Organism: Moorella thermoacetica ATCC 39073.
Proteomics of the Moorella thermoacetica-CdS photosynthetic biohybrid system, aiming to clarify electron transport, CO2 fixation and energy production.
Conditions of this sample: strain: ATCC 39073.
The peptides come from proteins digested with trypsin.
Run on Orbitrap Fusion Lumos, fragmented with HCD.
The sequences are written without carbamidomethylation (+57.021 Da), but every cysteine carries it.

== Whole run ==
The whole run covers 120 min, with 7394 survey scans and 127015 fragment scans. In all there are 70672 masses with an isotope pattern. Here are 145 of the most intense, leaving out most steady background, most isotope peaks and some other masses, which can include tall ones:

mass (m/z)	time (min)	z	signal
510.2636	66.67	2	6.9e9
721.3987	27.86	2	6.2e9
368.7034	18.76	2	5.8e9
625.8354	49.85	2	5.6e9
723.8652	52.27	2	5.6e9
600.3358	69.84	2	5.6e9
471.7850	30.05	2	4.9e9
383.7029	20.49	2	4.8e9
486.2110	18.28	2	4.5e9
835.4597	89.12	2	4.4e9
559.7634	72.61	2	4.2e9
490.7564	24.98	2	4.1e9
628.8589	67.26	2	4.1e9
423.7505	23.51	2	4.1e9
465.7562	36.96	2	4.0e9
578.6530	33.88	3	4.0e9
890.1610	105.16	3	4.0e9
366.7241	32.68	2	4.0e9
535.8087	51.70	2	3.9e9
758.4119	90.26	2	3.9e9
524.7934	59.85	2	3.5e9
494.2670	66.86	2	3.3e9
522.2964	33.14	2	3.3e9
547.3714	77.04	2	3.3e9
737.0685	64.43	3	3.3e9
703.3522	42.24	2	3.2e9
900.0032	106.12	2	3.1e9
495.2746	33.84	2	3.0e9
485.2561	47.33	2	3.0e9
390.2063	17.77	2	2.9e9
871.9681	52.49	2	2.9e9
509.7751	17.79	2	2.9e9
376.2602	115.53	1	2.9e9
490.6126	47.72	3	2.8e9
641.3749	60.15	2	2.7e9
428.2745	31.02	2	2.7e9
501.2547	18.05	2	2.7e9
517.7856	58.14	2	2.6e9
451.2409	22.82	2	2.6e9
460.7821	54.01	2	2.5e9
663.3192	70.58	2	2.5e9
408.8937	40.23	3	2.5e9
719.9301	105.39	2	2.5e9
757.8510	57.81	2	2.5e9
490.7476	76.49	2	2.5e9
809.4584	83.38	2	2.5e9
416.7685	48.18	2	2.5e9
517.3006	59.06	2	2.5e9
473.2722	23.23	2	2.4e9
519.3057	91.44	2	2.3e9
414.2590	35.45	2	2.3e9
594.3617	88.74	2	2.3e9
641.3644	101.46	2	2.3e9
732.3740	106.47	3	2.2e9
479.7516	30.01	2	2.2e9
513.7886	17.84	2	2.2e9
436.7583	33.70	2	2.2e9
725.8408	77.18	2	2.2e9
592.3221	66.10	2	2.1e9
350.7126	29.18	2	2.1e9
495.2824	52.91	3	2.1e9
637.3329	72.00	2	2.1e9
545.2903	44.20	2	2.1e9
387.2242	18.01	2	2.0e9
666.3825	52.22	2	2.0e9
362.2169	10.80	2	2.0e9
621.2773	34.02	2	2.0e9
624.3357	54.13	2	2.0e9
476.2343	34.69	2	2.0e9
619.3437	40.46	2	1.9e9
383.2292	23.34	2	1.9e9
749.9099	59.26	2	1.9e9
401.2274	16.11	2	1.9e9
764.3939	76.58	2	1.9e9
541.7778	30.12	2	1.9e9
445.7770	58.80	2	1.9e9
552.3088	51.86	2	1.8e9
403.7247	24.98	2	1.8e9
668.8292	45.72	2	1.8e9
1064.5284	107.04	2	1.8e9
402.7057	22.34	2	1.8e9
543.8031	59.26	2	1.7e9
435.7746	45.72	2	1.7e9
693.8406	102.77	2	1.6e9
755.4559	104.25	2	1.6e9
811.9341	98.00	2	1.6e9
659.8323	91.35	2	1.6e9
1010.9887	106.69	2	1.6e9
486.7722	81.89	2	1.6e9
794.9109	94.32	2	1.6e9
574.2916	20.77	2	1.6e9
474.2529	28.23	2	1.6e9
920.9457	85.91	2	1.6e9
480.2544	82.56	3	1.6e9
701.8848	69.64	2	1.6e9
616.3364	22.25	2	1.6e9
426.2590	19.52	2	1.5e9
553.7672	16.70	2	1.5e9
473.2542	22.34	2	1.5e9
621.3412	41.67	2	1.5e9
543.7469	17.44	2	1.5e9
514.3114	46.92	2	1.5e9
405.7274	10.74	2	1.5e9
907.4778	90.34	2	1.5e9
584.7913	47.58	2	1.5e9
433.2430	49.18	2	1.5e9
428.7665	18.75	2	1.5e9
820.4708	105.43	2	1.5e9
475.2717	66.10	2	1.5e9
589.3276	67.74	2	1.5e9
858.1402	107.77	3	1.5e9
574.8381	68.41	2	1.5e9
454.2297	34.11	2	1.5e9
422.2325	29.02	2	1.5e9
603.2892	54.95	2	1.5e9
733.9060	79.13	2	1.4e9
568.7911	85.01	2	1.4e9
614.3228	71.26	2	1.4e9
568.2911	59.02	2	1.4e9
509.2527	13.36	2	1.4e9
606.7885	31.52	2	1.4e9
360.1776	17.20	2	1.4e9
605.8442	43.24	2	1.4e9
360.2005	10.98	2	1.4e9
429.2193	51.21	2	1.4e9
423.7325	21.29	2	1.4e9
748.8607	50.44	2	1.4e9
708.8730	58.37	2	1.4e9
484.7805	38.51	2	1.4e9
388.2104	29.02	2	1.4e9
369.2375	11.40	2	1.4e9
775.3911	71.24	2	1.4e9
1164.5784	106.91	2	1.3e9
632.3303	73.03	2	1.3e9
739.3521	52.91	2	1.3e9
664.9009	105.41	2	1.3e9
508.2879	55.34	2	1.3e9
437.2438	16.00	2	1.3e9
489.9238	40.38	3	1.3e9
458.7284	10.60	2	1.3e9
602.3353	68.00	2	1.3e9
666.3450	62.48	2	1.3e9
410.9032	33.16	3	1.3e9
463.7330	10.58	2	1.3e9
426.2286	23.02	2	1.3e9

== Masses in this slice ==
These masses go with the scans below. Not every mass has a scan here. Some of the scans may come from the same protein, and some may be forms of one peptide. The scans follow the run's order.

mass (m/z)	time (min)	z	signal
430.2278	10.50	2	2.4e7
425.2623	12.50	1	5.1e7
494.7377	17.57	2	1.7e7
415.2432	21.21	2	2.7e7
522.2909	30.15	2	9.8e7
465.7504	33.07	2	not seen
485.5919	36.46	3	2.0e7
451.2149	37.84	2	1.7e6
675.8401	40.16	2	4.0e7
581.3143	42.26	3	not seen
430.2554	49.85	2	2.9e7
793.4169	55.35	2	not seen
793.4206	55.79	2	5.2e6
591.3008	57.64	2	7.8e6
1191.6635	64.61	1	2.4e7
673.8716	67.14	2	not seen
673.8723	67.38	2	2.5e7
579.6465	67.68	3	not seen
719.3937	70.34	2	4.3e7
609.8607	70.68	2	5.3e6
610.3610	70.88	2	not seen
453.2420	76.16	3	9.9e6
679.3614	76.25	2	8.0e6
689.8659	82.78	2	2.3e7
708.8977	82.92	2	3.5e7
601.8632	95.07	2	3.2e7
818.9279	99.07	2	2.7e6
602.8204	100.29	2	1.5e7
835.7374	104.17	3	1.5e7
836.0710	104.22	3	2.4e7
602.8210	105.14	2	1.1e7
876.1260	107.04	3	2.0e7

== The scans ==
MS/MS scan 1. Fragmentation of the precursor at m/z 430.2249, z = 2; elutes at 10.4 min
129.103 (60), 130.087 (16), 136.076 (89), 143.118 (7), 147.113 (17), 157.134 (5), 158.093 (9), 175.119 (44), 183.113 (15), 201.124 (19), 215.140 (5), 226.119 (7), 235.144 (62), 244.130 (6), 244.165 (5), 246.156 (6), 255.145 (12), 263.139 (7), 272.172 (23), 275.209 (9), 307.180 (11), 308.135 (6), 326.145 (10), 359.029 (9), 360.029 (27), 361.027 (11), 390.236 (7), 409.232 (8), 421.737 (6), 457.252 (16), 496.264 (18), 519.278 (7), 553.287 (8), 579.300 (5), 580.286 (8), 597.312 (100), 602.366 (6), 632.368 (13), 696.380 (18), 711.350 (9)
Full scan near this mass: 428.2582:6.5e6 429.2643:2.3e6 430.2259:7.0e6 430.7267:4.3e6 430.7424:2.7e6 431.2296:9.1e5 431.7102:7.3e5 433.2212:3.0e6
ID: YVTSHPR
Confidence in the match: 99%
Alternative assignments: nothing close
From: tRNA-2-methylthio-N(6)-dimethylallyladenosine synthase (miaB, Q2RJG3)
Matched peaks: 136.076 (imm Y); 158.093 (y1-NH3); 175.119 (y1); 183.113 (int VT-H2O); 201.124 (int VT); 235.144 (a2); 255.145 (y2-NH3); 263.139 (b2); 272.172 (y2); 308.135 (int TSH-H2O); 326.145 (int TSH); 409.232 (y3); 496.264 (y4); 579.300 (y5-H2O); 580.286 (y5-NH3); 597.312 (y5); 696.380 (y6)

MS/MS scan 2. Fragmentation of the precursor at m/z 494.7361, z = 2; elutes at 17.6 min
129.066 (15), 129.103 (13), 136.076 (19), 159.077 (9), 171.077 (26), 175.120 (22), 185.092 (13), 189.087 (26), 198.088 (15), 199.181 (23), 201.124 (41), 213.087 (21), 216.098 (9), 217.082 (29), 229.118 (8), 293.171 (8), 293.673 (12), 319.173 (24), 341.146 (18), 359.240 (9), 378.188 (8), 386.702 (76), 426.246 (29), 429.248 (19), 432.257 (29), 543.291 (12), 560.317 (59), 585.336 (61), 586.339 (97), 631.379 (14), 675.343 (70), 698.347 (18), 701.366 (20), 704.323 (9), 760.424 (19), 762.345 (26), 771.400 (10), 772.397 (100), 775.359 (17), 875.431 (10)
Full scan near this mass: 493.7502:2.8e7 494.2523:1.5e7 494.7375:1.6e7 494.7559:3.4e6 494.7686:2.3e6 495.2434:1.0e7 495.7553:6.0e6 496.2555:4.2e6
ID: TDPDQLSGR
Confidence in the match: 90%
Alternative assignments: nothing close
From: tRNA-2-methylthio-N(6)-dimethylallyladenosine synthase (miaB, Q2RJG3)
Matched peaks: 175.120 (y1); 185.092 (int DP-CO); 189.087 (a2); 201.124 (int LS); 213.087 (int DP); 217.082 (b2); 319.173 (y3); 341.146 (int PDQ); 378.188 (y7-NH3(2+)); 386.702 (y7(2+)); 432.257 (y4); 543.291 (y5-NH3); 560.317 (y5); 675.343 (y6); 772.397 (y7)
Another precursor seems to contribute: AGSADPEAIR, 2+, precursor 493.75. Ions: 129.066 (b2); 216.098 (b3); 359.240 (y3); 585.336 (y5); 771.400 (y7)

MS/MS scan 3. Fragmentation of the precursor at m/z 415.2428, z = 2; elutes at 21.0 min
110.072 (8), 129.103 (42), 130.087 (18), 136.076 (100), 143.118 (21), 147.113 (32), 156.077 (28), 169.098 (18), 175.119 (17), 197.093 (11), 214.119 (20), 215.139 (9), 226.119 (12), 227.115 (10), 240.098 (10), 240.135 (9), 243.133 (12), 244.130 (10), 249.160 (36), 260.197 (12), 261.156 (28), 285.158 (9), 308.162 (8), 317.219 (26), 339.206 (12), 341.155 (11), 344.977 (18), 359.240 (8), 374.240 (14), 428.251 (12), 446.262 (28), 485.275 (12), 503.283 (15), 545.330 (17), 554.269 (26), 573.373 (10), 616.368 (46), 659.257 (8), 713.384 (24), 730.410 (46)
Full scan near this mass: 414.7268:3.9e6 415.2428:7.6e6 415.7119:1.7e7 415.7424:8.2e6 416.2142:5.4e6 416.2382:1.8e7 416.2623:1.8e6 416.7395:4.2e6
ID: VNAVEGLK
Confidence in the match: 99%
Alternative assignments: nothing close
From: tRNA-2-methylthio-N(6)-dimethylallyladenosine synthase (miaB, Q2RJG3)
Matched peaks: 129.103 (y1-H2O); 130.087 (y1-NH3); 147.113 (y1); 197.093 (b2-NH3); 214.119 (b2); 260.197 (y2); 285.158 (b3); 317.219 (y3); 428.251 (y4-H2O); 446.262 (y4); 545.330 (y5); 616.368 (y6); 713.384 (y7-NH3); 730.410 (y7)

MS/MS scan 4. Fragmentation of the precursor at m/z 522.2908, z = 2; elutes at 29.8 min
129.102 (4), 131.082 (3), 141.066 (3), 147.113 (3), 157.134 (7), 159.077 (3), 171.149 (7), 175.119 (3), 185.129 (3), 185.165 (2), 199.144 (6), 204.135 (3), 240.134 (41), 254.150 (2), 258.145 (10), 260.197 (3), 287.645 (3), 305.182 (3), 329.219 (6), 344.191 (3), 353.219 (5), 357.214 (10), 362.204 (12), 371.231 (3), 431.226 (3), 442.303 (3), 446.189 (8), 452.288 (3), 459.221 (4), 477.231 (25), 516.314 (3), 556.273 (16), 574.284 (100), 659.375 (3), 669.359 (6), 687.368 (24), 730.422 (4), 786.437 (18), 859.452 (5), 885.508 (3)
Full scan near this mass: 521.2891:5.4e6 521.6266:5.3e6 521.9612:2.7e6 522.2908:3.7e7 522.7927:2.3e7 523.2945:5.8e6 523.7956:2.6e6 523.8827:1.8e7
ID: ALAEAGVDAVK
Confidence in the match: 90%
Alternative assignments: nothing close
From: Inosine-5'-monophosphate dehydrogenase (guaB_1, A0A1J5JTU0, Neomoorella thermoacetica)
Matched peaks: 129.102 (y1-H2O); 147.113 (y1); 157.134 (a2); 185.129 (b2); 659.375 (y7); 859.452 (y9)

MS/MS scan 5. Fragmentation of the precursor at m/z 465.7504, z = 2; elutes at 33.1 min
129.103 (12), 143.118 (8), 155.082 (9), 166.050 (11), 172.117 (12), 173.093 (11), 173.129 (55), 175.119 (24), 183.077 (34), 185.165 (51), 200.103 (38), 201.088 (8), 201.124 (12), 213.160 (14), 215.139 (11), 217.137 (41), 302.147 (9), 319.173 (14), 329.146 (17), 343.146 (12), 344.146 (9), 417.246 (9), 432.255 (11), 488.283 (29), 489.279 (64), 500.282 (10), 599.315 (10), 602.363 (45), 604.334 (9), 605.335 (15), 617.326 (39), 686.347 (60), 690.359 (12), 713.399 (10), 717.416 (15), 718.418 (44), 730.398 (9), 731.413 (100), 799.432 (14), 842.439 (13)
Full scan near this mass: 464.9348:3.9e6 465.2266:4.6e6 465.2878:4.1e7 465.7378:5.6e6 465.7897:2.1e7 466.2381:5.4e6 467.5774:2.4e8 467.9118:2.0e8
ID: EAIEALER
Confidence in the match: 99%
Alternative assignments: nothing close
From: Phosphocarrier protein HPr (Moth_0015, Q2RMI4)
Matched peaks: 173.093 (a2); 175.119 (y1); 183.077 (b2-H2O); 201.088 (b2); 417.246 (y3); 488.283 (y4); 599.315 (y5-H2O); 617.326 (y5)

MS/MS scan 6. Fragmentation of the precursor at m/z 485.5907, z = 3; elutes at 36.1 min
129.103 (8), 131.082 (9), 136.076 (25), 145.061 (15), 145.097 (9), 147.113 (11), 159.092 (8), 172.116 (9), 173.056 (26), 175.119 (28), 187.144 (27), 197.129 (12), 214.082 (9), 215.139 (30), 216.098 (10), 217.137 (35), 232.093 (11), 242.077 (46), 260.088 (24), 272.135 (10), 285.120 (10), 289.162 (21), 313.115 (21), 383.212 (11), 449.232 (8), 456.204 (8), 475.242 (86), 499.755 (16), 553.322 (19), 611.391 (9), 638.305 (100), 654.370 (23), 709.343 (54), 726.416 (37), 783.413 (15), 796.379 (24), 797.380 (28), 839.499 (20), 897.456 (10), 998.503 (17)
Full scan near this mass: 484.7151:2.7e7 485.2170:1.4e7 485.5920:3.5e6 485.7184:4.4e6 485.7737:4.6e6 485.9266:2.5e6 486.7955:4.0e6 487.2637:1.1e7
ID: ELTITNETGLHAR
Confidence in the match: 99%
Alternative assignments: nothing close
From: Phosphocarrier protein HPr (Moth_0015, Q2RMI4)
Matched peaks: 175.119 (y1); 215.139 (a2); 383.212 (y3); 449.232 (y8(2+)); 499.755 (y9(2+)); 553.322 (y5); 654.370 (y6); 783.413 (y7); 897.456 (y8); 998.503 (y9)

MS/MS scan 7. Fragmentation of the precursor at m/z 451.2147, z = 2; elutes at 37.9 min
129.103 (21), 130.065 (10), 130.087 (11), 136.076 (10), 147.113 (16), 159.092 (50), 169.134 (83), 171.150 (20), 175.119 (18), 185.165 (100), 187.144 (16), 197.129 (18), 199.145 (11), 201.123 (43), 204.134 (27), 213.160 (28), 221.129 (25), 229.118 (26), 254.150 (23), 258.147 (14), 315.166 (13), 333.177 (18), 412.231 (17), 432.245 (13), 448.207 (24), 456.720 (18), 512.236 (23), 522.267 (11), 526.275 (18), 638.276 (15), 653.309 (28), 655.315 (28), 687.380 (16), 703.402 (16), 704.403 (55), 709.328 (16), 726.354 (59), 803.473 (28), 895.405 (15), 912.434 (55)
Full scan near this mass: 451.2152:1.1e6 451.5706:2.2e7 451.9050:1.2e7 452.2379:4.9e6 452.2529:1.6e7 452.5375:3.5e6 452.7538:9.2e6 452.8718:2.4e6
ID: TFMYSPR
Confidence in the match: 65%
Alternative assignments: nothing close
From: tRNA-2-methylthio-N(6)-dimethylallyladenosine synthase (miaB, Q2RJG3), if the peptide is right
Matched peaks: 136.076 (imm Y); 175.119 (y1); 221.129 (a2); 522.267 (y4); 653.309 (y5)

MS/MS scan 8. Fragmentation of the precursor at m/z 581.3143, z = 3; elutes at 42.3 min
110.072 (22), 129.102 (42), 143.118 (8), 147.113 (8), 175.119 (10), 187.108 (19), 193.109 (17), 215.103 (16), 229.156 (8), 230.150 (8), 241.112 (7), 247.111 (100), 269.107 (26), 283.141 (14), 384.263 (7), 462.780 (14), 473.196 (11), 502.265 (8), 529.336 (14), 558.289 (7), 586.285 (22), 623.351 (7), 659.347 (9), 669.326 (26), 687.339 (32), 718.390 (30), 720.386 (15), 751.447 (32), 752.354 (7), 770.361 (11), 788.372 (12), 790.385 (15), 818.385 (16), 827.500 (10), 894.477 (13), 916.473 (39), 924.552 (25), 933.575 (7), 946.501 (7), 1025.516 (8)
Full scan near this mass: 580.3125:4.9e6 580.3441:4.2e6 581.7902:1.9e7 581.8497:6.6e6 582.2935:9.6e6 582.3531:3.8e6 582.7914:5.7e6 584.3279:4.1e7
ID: RGTEAATMPGQLPTAIK
Confidence in the match: 90%
Alternative assignments: nothing close
From: tRNA-2-methylthio-N(6)-dimethylallyladenosine synthase (miaB, Q2RJG3)
Matched peaks: 129.102 (y1-H2O); 147.113 (y1); 283.141 (int PGQ); 462.780 (y9(2+)); 529.336 (y5); 659.347 (a7); 669.326 (b7-H2O); 687.339 (b7); 790.385 (a8); 818.385 (b8); 827.500 (y8); 924.552 (y9)

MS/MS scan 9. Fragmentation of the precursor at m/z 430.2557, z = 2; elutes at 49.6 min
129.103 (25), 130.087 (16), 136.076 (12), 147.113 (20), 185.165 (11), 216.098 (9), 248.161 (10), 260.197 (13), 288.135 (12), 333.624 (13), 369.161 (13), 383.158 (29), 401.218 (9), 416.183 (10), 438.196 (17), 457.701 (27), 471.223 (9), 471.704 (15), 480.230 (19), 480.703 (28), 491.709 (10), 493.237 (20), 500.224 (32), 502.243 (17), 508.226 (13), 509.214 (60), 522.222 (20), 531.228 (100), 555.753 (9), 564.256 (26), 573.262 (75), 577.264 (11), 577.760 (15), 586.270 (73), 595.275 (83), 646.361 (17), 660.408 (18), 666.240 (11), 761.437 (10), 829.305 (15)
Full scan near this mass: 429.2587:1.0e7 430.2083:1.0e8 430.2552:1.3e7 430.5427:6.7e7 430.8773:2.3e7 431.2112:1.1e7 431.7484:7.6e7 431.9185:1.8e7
ID: AQTWLLK
Confidence in the match: 90%
Alternative assignments: nothing close
From: tRNA-2-methylthio-N(6)-dimethylallyladenosine synthase (miaB, Q2RJG3)
Matched peaks: 129.103 (y1-H2O); 130.087 (y1-NH3); 147.113 (y1); 260.197 (y2); 660.408 (y5)

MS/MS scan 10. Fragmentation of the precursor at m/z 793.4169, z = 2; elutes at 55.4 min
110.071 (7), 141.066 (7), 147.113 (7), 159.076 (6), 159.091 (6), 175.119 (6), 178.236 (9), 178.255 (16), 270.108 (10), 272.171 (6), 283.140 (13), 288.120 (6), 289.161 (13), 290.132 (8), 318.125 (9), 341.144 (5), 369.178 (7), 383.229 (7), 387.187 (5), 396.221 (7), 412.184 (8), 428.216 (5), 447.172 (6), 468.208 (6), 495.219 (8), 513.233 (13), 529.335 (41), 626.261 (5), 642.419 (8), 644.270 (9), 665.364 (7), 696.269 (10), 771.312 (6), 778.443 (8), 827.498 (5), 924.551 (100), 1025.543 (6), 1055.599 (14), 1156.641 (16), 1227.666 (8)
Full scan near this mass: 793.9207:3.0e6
Compared with scan 8, the neutral mass is about 156.10 Da lighter. Recurring here: that scan's y1, y5, y8 and y9.
ID: GTEAATMPGQLPTAIK
Confidence in the match: 99%
Alternative assignments: nothing close
From: tRNA-2-methylthio-N(6)-dimethylallyladenosine synthase (miaB, Q2RJG3)
Matched peaks: 141.066 (b2-H2O); 147.113 (y1); 159.076 (b2); 270.108 (b3-H2O); 283.140 (int PGQ); 288.120 (b3); 341.144 (b4-H2O); 383.229 (int LPTA); 396.221 (int PGQL); 412.184 (b5-H2O); 513.233 (b6-H2O); 529.335 (y5); 642.419 (y6); 644.270 (b7-H2O); 827.498 (y8); 924.551 (y9); 1055.599 (y10); 1156.641 (y11); 1227.666 (y12)

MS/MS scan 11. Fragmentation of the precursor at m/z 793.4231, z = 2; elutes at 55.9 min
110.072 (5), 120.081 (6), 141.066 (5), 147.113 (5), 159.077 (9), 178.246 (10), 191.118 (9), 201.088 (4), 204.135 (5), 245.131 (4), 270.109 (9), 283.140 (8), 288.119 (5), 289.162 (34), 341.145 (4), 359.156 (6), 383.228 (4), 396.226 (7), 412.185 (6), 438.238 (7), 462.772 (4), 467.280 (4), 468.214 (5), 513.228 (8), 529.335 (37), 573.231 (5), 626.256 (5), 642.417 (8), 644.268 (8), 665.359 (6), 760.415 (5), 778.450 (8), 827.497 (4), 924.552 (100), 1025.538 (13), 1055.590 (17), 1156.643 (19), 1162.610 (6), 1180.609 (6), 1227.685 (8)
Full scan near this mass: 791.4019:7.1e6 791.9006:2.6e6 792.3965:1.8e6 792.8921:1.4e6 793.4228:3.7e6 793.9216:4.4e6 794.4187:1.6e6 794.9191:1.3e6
The same precursor as scan 10. Shared peaks include scan 10's y1, y5, y6, y8, y9, y10, y11 and y12.
ID: GTEAATMPGQLPTAIK
Confidence in the match: 90%
Alternative assignments: nothing close
From: tRNA-2-methylthio-N(6)-dimethylallyladenosine synthase (miaB, Q2RJG3)
Matched peaks: 141.066 (b2-H2O); 147.113 (y1); 159.077 (b2); 201.088 (int EA); 270.109 (b3-H2O); 283.140 (int PGQ); 288.119 (b3); 341.145 (b4-H2O); 359.156 (b4); 383.228 (int LPTA); 396.226 (int PGQL); 412.185 (b5-H2O); 513.228 (b6-H2O); 529.335 (y5); 642.417 (y6); 644.268 (b7-H2O); 827.497 (y8); 924.552 (y9); 1055.590 (y10); 1156.643 (y11); 1227.685 (y12)

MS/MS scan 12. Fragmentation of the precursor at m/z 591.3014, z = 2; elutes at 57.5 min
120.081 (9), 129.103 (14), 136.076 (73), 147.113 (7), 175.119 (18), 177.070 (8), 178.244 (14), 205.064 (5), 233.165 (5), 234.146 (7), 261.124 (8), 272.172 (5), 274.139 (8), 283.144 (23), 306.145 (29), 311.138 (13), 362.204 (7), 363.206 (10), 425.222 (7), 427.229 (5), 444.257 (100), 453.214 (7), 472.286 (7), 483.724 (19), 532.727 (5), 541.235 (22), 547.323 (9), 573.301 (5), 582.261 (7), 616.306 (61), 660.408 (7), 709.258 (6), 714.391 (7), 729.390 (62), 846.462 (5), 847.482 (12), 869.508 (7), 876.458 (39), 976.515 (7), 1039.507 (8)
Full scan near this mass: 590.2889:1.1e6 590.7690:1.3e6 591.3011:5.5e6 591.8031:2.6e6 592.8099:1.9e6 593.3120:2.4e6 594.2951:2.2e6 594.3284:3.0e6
ID: AAYFLGDPTAR
Confidence in the match: 99%
Alternative assignments: nothing close
From: Peptidase M50 (Moth_1362, Q2RIR4)
Matched peaks: 120.081 (imm F); 136.076 (imm Y); 175.119 (y1); 283.144 (int YF-CO); 306.145 (b3); 311.138 (int YF); 425.222 (a4); 427.229 (y4-NH3); 444.257 (y4); 453.214 (b4); 616.306 (y6); 729.390 (y7); 876.458 (y8)

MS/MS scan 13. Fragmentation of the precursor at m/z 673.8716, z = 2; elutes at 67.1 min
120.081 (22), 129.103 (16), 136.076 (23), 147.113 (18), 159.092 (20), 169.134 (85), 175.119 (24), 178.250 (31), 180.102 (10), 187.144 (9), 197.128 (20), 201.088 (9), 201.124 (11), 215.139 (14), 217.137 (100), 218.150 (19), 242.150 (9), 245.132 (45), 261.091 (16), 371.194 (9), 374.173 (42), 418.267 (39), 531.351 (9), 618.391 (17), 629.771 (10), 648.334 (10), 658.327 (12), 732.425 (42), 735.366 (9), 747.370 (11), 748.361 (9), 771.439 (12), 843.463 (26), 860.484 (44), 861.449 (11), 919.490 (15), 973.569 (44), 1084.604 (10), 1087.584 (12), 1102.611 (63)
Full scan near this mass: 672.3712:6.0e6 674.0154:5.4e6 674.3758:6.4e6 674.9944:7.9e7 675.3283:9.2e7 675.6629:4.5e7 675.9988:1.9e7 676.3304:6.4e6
ID: LMELQNSISLAK
Confidence in the match: 99%
Alternative assignments: nothing close
From: tRNA-2-methylthio-N(6)-dimethylallyladenosine synthase (miaB, Q2RJG3)
Matched peaks: 129.103 (y1-H2O); 147.113 (y1); 201.124 (y2-NH3); 217.137 (a2); 218.150 (y2); 242.150 (int LQ); 245.132 (b2); 261.091 (int ME); 371.194 (int ELQ); 374.173 (b3); 418.267 (y4); 531.351 (y5); 732.425 (y7); 843.463 (y8-NH3); 860.484 (y8); 973.569 (y9); 1084.604 (y10-H2O); 1102.611 (y10)

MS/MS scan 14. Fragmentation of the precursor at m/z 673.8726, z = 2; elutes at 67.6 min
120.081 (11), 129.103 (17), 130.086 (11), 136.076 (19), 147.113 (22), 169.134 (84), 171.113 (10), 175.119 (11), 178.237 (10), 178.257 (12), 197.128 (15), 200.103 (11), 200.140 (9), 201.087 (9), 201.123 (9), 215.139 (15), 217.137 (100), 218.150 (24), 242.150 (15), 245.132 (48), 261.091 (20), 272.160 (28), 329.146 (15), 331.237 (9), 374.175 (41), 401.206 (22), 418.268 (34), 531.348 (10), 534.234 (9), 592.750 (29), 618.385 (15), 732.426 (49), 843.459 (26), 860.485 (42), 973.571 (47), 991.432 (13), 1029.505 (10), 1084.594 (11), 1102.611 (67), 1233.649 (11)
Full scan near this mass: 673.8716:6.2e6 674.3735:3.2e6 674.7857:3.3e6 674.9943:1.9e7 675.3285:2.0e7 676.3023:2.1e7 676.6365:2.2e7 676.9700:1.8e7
Same precursor as scan 13 and at about the same time. Shared peaks include that scan's y1, y2, y4, y5, y7, y8, y9 and y10.
ID: LMELQNSISLAK
Confidence in the match: 99%
Alternative assignments: nothing close
From: tRNA-2-methylthio-N(6)-dimethylallyladenosine synthase (miaB, Q2RJG3)
Matched peaks: 129.103 (y1-H2O); 130.086 (y1-NH3); 147.113 (y1); 200.140 (y2-H2O); 201.123 (y2-NH3); 217.137 (a2); 218.150 (y2); 242.150 (int LQ); 245.132 (b2); 261.091 (int ME); 272.160 (int SLA); 331.237 (y3); 374.175 (b3); 418.268 (y4); 531.348 (y5); 618.385 (y6); 732.426 (y7); 843.459 (y8-NH3); 860.485 (y8); 973.571 (y9); 1084.594 (y10-H2O); 1102.611 (y10); 1233.649 (y11)

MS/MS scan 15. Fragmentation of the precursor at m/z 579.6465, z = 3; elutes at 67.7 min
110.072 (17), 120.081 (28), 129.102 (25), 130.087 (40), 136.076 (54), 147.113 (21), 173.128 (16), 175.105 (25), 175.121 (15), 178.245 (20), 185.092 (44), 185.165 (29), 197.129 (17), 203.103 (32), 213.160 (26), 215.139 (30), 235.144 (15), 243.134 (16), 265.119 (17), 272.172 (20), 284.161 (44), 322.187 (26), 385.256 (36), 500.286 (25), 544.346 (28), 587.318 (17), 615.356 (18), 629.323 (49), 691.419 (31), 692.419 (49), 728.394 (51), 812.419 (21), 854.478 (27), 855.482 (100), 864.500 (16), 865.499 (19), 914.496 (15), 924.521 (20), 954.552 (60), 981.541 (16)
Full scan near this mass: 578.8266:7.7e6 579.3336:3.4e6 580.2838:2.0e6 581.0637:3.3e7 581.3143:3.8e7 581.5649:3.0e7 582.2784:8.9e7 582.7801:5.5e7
ID: IVVGEQEGPVVEDLPR picked at isotope +1
Confidence in the match: 99%
Alternative assignments: nothing close
From: tRNA-2-methylthio-N(6)-dimethylallyladenosine synthase (miaB, Q2RJG3)
Matched peaks: 175.121 (y1); 185.165 (a2); 213.160 (b2); 272.172 (y2); 385.256 (y3); 500.286 (y4); 629.323 (y5); 728.394 (y6); 812.419 (b8); 924.521 (y8); 981.541 (y9)

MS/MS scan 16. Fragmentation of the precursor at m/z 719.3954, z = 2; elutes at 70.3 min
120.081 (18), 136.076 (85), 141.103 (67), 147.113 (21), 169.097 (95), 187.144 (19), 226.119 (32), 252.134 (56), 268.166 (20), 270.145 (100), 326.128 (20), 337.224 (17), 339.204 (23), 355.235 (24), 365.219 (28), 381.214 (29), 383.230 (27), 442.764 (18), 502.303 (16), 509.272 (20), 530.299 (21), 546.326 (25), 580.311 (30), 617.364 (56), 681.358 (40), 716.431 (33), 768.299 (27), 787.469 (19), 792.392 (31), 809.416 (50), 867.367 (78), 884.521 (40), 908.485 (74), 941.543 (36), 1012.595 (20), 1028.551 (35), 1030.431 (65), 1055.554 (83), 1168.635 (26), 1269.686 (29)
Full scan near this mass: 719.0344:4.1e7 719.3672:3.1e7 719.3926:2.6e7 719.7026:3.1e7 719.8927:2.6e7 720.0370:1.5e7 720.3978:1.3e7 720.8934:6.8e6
ID: PATLFVQTAQSFK
Confidence in the match: 90%
Alternative assignments: nothing close
From: Phosphocarrier protein HPr (Moth_0015, Q2RMI4)
Matched peaks: 120.081 (imm F); 141.103 (a2); 147.113 (y1); 169.097 (b2); 252.134 (b3-H2O); 270.145 (b3); 355.235 (a4); 365.219 (b4-H2O); 381.214 (y3); 383.230 (b4); 502.303 (a5); 509.272 (y4); 530.299 (b5); 580.311 (y5); 681.358 (y6); 792.392 (y7-NH3); 809.416 (y7); 908.485 (y8); 1055.554 (y9); 1168.635 (y10); 1269.686 (y11)

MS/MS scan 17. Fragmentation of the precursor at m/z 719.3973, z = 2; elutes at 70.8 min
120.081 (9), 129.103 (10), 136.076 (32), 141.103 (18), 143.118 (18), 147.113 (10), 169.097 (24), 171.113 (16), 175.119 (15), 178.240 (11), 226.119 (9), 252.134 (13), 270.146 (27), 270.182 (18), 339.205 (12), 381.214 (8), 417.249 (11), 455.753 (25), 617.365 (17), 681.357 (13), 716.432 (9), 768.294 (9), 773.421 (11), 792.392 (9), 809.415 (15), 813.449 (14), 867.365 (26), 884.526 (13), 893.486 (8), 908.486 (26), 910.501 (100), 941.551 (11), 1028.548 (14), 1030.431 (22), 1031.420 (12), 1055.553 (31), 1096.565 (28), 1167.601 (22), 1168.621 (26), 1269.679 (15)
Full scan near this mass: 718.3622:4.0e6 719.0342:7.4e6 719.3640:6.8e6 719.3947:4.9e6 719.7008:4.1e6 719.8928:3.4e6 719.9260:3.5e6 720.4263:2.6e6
The same precursor as scan 16. Recurring here: scan 16's b3, y1, y3, y6, y7, y8, y9 and y11.
ID: PATLFVQTAQSFK
Confidence in the match: 90%
Alternative assignments: nothing close
From: Phosphocarrier protein HPr (Moth_0015, Q2RMI4)
Matched peaks: 120.081 (imm F); 129.103 (y1-H2O); 141.103 (a2); 147.113 (y1); 169.097 (b2); 252.134 (b3-H2O); 270.146 (b3); 381.214 (y3); 681.357 (y6); 792.392 (y7-NH3); 809.415 (y7); 908.486 (y8); 1055.553 (y9); 1269.679 (y11)

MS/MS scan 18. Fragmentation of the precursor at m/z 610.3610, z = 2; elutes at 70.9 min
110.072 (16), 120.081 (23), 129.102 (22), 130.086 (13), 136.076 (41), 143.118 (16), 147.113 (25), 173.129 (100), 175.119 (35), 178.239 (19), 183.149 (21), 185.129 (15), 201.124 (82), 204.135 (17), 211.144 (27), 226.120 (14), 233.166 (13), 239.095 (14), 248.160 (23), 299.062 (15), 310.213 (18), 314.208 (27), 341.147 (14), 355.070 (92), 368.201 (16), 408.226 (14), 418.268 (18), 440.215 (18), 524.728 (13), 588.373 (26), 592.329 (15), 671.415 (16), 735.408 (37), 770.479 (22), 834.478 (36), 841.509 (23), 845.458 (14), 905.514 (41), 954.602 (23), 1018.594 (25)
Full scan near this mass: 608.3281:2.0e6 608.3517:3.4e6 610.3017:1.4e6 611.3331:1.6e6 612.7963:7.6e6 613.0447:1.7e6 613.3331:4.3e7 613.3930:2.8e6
ID: SILAVM[+15.9949]GLGITK picked at isotope +1
Confidence in the match: 99%
Alternative assignments: nothing close
From: Phosphocarrier protein HPr (Moth_0015, Q2RMI4)
Matched peaks: 129.102 (y1-H2O); 130.086 (y1-NH3); 147.113 (y1); 173.129 (a2); 185.129 (int LA); 201.124 (b2); 248.160 (y2); 314.208 (b3); 418.268 (y4); 588.373 (y6); 735.408 (y7); 770.479 (y8-CH4SO); 834.478 (y8); 905.514 (y9); 954.602 (y10-CH4SO); 1018.594 (y10)

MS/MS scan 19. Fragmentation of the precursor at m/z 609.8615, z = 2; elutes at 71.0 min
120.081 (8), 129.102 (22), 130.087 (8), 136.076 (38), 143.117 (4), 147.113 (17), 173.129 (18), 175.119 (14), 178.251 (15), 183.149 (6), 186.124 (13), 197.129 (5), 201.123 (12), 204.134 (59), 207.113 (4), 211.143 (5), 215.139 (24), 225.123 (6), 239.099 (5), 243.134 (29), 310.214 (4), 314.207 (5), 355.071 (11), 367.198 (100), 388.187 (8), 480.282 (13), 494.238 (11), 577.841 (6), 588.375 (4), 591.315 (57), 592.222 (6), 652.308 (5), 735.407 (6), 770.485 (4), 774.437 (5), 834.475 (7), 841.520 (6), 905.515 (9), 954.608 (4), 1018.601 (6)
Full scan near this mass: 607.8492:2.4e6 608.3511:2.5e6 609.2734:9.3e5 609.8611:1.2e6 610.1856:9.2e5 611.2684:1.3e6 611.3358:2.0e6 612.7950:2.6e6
ID: SILAVM[+15.9949]GLGITK
Confidence in the match: 99%
Alternative assignments: nothing close
From: Phosphocarrier protein HPr (Moth_0015, Q2RMI4)
Matched peaks: 129.102 (y1-H2O); 130.087 (y1-NH3); 147.113 (y1); 173.129 (a2); 201.123 (b2); 314.207 (b3); 588.375 (y6); 735.407 (y7); 834.475 (y8); 841.520 (y9-CH4SO); 905.515 (y9); 1018.601 (y10)

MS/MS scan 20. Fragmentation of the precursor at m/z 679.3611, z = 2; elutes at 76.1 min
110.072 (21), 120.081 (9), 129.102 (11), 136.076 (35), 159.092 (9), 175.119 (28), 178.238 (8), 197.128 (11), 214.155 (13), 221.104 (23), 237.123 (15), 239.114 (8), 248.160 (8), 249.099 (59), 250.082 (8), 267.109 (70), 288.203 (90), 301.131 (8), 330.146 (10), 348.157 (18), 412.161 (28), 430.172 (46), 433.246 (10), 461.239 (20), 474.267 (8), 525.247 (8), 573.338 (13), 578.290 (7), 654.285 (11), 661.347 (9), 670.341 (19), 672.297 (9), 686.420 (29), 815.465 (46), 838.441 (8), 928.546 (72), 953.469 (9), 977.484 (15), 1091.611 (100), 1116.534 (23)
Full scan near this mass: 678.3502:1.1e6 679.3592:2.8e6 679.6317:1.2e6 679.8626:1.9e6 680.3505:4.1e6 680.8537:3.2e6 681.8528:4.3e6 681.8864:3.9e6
ID: EHYLELVADLR
Confidence in the match: 99%
Alternative assignments: nothing close
From: tRNA-2-methylthio-N(6)-dimethylallyladenosine synthase (miaB, Q2RJG3)
Matched peaks: 110.072 (imm H); 136.076 (imm Y); 175.119 (y1); 239.114 (a2); 249.099 (b2-H2O); 267.109 (b2); 288.203 (y2); 301.131 (int HY); 412.161 (b3-H2O); 430.172 (b3); 474.267 (y4); 525.247 (b4-H2O); 573.338 (y5); 654.285 (b5-H2O); 672.297 (b5); 686.420 (y6); 815.465 (y7); 928.546 (y8); 1091.611 (y9)

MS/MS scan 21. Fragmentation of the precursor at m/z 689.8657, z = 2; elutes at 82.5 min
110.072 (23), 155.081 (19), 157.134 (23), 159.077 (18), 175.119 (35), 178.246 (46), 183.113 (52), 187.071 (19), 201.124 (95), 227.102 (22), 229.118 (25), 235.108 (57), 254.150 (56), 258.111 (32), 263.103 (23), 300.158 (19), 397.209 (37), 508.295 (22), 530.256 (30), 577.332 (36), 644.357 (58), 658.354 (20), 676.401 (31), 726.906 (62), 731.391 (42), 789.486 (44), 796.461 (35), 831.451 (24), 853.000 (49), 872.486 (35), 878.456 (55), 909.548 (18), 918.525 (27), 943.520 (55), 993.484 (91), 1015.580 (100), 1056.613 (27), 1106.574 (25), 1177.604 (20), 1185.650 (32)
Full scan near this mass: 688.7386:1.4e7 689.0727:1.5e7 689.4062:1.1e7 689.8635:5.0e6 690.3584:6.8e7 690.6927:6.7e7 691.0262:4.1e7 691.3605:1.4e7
ID: DFTPELVTTISR
Confidence in the match: 99%
Alternative assignments: nothing close
From: tRNA-2-methylthio-N(6)-dimethylallyladenosine synthase (miaB, Q2RJG3)
Matched peaks: 175.119 (y1); 235.108 (a2); 263.103 (b2); 508.295 (y9(2+)); 577.332 (y5); 676.401 (y6); 789.486 (y7); 918.525 (y8); 1015.580 (y9)
Another precursor seems to contribute: DLGEAMPGIEIATIKPEER, 3+, precursor 690.36. Ions: 229.118 (b2); 530.256 (y4); 658.354 (y5); 872.486 (y7); 943.520 (y8); 1056.613 (y9); 1185.650 (y10)

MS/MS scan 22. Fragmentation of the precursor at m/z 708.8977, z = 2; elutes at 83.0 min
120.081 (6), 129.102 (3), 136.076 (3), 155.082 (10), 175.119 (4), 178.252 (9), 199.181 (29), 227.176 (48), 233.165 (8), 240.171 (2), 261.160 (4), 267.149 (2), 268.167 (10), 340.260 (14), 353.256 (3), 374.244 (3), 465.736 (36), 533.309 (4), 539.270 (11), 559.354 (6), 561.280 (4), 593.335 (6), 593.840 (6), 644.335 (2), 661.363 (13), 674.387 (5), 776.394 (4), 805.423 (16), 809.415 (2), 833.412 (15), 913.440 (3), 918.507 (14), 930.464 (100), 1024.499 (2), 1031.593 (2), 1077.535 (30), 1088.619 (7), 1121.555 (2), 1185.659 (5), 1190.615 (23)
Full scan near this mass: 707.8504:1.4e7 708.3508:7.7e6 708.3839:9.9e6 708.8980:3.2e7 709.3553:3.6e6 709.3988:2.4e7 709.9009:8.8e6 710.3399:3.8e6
ID: LIIFPGDQSLTGR
Confidence in the match: 99%
Alternative assignments: nothing close
From: tRNA-2-methylthio-N(6)-dimethylallyladenosine synthase (miaB, Q2RJG3)
Matched peaks: 120.081 (imm F); 155.082 (int PG); 175.119 (y1); 199.181 (a2); 227.176 (b2); 233.165 (int IF-CO); 261.160 (int IF); 340.260 (b3); 374.244 (int IIF); 465.736 (y9(2+)); 533.309 (y5); 539.270 (y10(2+)); 644.335 (y6-NH3); 661.363 (y6); 776.394 (y7); 833.412 (y8); 913.440 (y9-NH3); 930.464 (y9); 1077.535 (y10); 1185.659 (b11); 1190.615 (y11)
Another precursor seems to contribute: ETPGLIMDTVALR, 2+, precursor 708.38. Ions: 559.354 (y5); 674.387 (y6); 805.423 (y7); 918.507 (y8); 1031.593 (y9); 1088.619 (y10)

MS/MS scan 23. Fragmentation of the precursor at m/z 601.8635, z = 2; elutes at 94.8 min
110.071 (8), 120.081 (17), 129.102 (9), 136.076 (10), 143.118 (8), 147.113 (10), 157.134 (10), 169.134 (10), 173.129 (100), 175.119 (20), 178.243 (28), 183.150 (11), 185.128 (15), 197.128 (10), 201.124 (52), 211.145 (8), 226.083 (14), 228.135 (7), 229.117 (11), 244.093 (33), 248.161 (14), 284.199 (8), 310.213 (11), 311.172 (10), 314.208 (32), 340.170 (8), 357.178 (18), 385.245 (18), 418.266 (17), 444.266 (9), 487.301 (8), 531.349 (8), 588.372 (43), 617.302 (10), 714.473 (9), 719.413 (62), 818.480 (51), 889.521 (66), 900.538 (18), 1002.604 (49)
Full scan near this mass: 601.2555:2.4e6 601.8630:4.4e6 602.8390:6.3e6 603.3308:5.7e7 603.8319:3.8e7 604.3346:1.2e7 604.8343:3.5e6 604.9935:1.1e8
Against scan 19, the neutral mass is about 16.00 Da lighter. The peaks in common include scan 19's b2, b3, y1 and y6. Moved by the same mass: scan 19's y7 to 719.413, y8 to 818.480, y9 to 889.521, y10 to 1002.604.
ID: SILAVMGLGITK
Confidence in the match: 99%
Alternative assignments: nothing close
From: Phosphocarrier protein HPr (Moth_0015, Q2RMI4)
Matched peaks: 129.102 (y1-H2O); 147.113 (y1); 157.134 (int LA-CO); 173.129 (a2); 185.128 (int LA); 201.124 (b2); 228.135 (int GLG); 248.161 (y2); 284.199 (int LAV); 314.208 (b3); 385.245 (b4); 418.266 (y4); 531.349 (y5); 588.372 (y6); 719.413 (y7); 818.480 (y8); 889.521 (y9); 1002.604 (y10)

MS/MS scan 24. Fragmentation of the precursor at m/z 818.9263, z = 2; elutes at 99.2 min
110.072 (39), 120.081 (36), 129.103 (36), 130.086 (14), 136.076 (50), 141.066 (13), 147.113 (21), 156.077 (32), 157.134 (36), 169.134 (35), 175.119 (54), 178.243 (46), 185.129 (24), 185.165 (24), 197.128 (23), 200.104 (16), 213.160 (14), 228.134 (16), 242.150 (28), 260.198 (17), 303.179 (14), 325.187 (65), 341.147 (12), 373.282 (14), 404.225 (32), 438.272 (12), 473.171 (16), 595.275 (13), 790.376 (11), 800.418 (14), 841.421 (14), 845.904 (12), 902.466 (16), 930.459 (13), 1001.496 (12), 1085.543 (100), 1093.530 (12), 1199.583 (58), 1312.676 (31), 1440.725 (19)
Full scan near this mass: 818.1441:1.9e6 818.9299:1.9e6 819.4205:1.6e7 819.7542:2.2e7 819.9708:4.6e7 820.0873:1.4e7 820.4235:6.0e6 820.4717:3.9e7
ID: PVQINPFYFQIDR
Confidence in the match: 99%
Alternative assignments: nothing close
From: Peptidase M50 (Moth_1362, Q2RIR4)
Matched peaks: 120.081 (imm F); 136.076 (imm Y); 169.134 (a2); 175.119 (y1); 197.128 (b2); 228.134 (int VQ); 242.150 (int QI); 325.187 (b3); 438.272 (b4); 841.421 (y6); 1085.543 (y8); 1199.583 (y9); 1312.676 (y10); 1440.725 (y11)

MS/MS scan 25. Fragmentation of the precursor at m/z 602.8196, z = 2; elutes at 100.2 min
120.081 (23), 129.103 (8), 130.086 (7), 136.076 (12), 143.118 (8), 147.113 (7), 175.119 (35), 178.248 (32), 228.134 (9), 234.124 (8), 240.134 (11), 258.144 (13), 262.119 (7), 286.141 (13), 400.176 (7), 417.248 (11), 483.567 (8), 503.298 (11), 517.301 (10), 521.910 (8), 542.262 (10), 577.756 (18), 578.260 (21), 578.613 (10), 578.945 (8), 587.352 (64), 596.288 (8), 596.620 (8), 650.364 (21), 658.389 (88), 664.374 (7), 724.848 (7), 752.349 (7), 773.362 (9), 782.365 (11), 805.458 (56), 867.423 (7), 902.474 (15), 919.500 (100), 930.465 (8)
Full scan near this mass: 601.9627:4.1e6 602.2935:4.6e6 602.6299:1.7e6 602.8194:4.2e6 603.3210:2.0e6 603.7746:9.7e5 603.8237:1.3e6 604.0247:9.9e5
ID: DGINFAGLLER
Confidence in the match: 99%
Alternative assignments: nothing close
From: tRNA-2-methylthio-N(6)-dimethylallyladenosine synthase (miaB, Q2RJG3)
Matched peaks: 120.081 (imm F); 175.119 (y1); 228.134 (int IN); 234.124 (int NF-CO); 258.144 (a3); 262.119 (int NF); 286.141 (b3); 417.248 (y3); 587.352 (y5); 658.389 (y6); 805.458 (y7); 902.474 (y8-NH3); 919.500 (y8)

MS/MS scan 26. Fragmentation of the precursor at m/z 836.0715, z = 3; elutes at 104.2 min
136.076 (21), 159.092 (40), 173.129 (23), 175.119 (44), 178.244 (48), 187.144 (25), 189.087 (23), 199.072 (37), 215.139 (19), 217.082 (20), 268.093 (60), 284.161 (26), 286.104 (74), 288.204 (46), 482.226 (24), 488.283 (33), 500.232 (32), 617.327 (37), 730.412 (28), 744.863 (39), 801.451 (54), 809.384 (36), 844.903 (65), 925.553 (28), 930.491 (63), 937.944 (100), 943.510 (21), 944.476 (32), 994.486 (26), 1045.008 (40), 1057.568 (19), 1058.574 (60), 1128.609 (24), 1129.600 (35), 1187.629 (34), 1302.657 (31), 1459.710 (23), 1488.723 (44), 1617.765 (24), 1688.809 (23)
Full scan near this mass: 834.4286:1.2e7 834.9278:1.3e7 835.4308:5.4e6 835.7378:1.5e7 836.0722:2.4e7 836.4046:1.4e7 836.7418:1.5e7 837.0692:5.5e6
ID: DTSITIWAEGEDEKEAIEALER picked at isotope +1
Confidence in the match: 99%
Alternative assignments: nothing close
From: Phosphocarrier protein HPr (Moth_0015, Q2RMI4)
Matched peaks: 159.092 (imm W); 175.119 (y1); 187.144 (int IT-CO); 189.087 (a2); 199.072 (b2-H2O); 215.139 (int IT); 217.082 (b2); 286.104 (b3-H2O); 488.283 (y4); 500.232 (b5-H2O); 617.327 (y5); 730.412 (y6); 744.863 (y13(2+)); 801.451 (y7); 809.384 (y14(2+)); 844.903 (y15(2+)); 930.491 (y8); 937.944 (y16(2+)); 994.486 (y17(2+)); 1045.008 (y18(2+)); 1187.629 (y10); 1302.657 (y11); 1488.723 (y13); 1617.765 (y14); 1688.809 (y15)

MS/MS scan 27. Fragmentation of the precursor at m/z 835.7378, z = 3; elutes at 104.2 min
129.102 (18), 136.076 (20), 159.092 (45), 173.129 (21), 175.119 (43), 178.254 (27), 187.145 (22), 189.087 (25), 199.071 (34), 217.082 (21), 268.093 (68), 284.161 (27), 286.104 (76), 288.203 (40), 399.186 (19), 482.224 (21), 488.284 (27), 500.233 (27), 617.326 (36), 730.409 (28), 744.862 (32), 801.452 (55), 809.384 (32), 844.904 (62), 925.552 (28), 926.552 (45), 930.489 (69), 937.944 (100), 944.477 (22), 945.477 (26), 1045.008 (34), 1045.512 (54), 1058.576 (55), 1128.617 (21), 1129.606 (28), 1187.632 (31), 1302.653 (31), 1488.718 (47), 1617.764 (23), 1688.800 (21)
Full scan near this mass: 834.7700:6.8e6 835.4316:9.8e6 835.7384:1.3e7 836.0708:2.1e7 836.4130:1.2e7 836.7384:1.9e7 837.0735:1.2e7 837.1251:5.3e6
Relative to scan 5, the neutral mass is about 1574.71 Da heavier. Shared peaks include scan 5's y1, y4 and y5.
ID: DTSITIWAEGEDEKEAIEALER
Confidence in the match: 99%
Alternative assignments: nothing close
From: Phosphocarrier protein HPr (Moth_0015, Q2RMI4)
Matched peaks: 159.092 (imm W); 175.119 (y1); 189.087 (a2); 199.071 (b2-H2O); 217.082 (b2); 286.104 (b3-H2O); 399.186 (b4-H2O); 488.284 (y4); 500.233 (b5-H2O); 617.326 (y5); 730.409 (y6); 744.862 (y13(2+)); 801.452 (y7); 809.384 (y14(2+)); 844.904 (y15(2+)); 930.489 (y8); 937.944 (y16(2+)); 1045.008 (y18(2+)); 1045.512 (y18(2+) iso1); 1058.576 (y9); 1187.632 (y10); 1302.653 (y11); 1488.718 (y13); 1617.764 (y14); 1688.800 (y15)

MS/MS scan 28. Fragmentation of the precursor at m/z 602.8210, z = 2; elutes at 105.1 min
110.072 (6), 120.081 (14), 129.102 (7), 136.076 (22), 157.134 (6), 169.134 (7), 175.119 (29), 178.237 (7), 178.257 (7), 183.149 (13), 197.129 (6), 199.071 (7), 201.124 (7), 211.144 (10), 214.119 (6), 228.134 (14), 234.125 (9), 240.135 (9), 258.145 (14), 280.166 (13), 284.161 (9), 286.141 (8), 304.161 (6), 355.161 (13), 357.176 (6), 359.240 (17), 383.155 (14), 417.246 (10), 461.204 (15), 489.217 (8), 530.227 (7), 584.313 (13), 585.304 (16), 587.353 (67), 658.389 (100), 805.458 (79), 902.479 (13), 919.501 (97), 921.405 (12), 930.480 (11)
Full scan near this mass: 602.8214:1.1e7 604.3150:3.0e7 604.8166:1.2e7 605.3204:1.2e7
The same precursor as scan 25, but 5 min later. The peaks in common include that scan's b3, y1, y3, y5, y6, y7 and y8.
ID: DGINFAGLLER
Confidence in the match: 99%
Alternative assignments: nothing close
From: tRNA-2-methylthio-N(6)-dimethylallyladenosine synthase (miaB, Q2RJG3)
Matched peaks: 120.081 (imm F); 175.119 (y1); 228.134 (int IN); 258.145 (a3); 286.141 (b3); 304.161 (y2); 383.155 (b4-NH3); 417.246 (y3); 530.227 (b5-NH3); 587.353 (y5); 658.389 (y6); 805.458 (y7); 902.479 (y8-NH3); 919.501 (y8)

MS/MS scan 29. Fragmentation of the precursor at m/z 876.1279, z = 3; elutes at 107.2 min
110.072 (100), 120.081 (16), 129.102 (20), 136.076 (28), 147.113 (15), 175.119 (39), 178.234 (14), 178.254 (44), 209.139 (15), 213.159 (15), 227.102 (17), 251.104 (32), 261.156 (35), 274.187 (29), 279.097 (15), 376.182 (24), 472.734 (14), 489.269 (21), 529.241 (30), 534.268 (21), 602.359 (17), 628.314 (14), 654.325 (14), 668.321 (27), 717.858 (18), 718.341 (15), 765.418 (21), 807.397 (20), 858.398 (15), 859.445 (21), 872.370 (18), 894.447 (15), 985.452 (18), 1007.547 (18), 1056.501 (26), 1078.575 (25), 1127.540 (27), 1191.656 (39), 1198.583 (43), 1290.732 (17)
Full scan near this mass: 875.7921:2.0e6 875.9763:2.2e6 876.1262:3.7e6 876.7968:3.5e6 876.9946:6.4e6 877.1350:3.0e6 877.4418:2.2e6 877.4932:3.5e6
ID: no confident match
Seems to contain ions of: DYIHVEDLAAAHVLALEYLLDGGK, 3+, precursor 875.79. Ions: 147.113 (y1); 261.156 (y3); 279.097 (b2); 376.182 (y4); 489.269 (y5); 529.241 (b4); 765.418 (y7); 1007.547 (y9); 1056.501 (b9); 1078.575 (y10); 1127.540 (b10); 1191.656 (y11); 1290.732 (y12)

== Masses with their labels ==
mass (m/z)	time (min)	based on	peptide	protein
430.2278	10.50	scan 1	YVTSHPR	miaB
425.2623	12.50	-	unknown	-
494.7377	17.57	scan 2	TDPDQLSGR	miaB
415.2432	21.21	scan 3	VNAVEGLK	miaB
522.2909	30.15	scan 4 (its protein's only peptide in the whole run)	ALAEAGVDAVK	Inosine-5'-monophosphate dehydrogenase (A0A1J5JTU0) (rests on one peptide)
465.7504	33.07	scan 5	EAIEALER	Phosphocarrier protein HPr (Q2RMI4)
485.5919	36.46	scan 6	ELTITNETGLHAR	Phosphocarrier protein HPr (Q2RMI4)
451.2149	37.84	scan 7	TFMYSPR (uncertain)	miaB, if the peptide is right
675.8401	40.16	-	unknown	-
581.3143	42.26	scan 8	RGTEAATMPGQLPTAIK	miaB
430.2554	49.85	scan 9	AQTWLLK	miaB
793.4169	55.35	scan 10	GTEAATMPGQLPTAIK	miaB
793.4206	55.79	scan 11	GTEAATMPGQLPTAIK	miaB
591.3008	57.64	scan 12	AAYFLGDPTAR	Peptidase M50 (Q2RIR4)
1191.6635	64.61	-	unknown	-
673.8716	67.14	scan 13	LMELQNSISLAK	miaB
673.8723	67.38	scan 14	LMELQNSISLAK	miaB
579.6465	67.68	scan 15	IVVGEQEGPVVEDLPR picked at isotope +1	miaB
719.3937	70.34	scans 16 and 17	PATLFVQTAQSFK	Phosphocarrier protein HPr (Q2RMI4)
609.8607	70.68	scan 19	SILAVM[+15.9949]GLGITK	Phosphocarrier protein HPr (Q2RMI4)
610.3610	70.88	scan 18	SILAVM[+15.9949]GLGITK picked at isotope +1	Phosphocarrier protein HPr (Q2RMI4)
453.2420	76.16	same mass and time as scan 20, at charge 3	EHYLELVADLR	miaB
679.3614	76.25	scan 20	EHYLELVADLR	miaB
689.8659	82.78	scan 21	DFTPELVTTISR	miaB
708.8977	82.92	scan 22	LIIFPGDQSLTGR	miaB
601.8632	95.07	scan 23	SILAVMGLGITK	Phosphocarrier protein HPr (Q2RMI4)
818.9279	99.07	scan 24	PVQINPFYFQIDR	Peptidase M50 (Q2RIR4)
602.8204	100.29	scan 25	DGINFAGLLER	miaB
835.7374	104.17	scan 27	DTSITIWAEGEDEKEAIEALER	Phosphocarrier protein HPr (Q2RMI4)
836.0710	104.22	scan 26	DTSITIWAEGEDEKEAIEALER picked at isotope +1	Phosphocarrier protein HPr (Q2RMI4)
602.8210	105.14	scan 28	DGINFAGLLER	miaB
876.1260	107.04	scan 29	unknown	-

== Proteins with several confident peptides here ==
- Scans 1, 2, 3, 8, 9, 10, 11, 13, 14, 15, 20, 21, 22, 25 and 28: 12 peptides of tRNA-2-methylthio-N(6)-dimethylallyladenosine synthase (miaB, Q2RJG3). These scans cover residues 130-145, 216-234, 238-256, 286-296, 344-360, 367-378, 397-405, 411-423 and 432-438 of its 444 residues. Scan 7 may belong here too.
- Scans 5, 6, 16, 17, 18, 19, 23, 26 and 27: 5 peptides of Phosphocarrier protein HPr (Moth_0015, Q2RMI4). These scans cover residues 5-30 and 46-79 of its 93 residues.
- Scans 12 and 24: 2 peptides of Peptidase M50 (Moth_1362, Q2RIR4). These scans cover residues 30-40 and 71-83 of its 209 residues.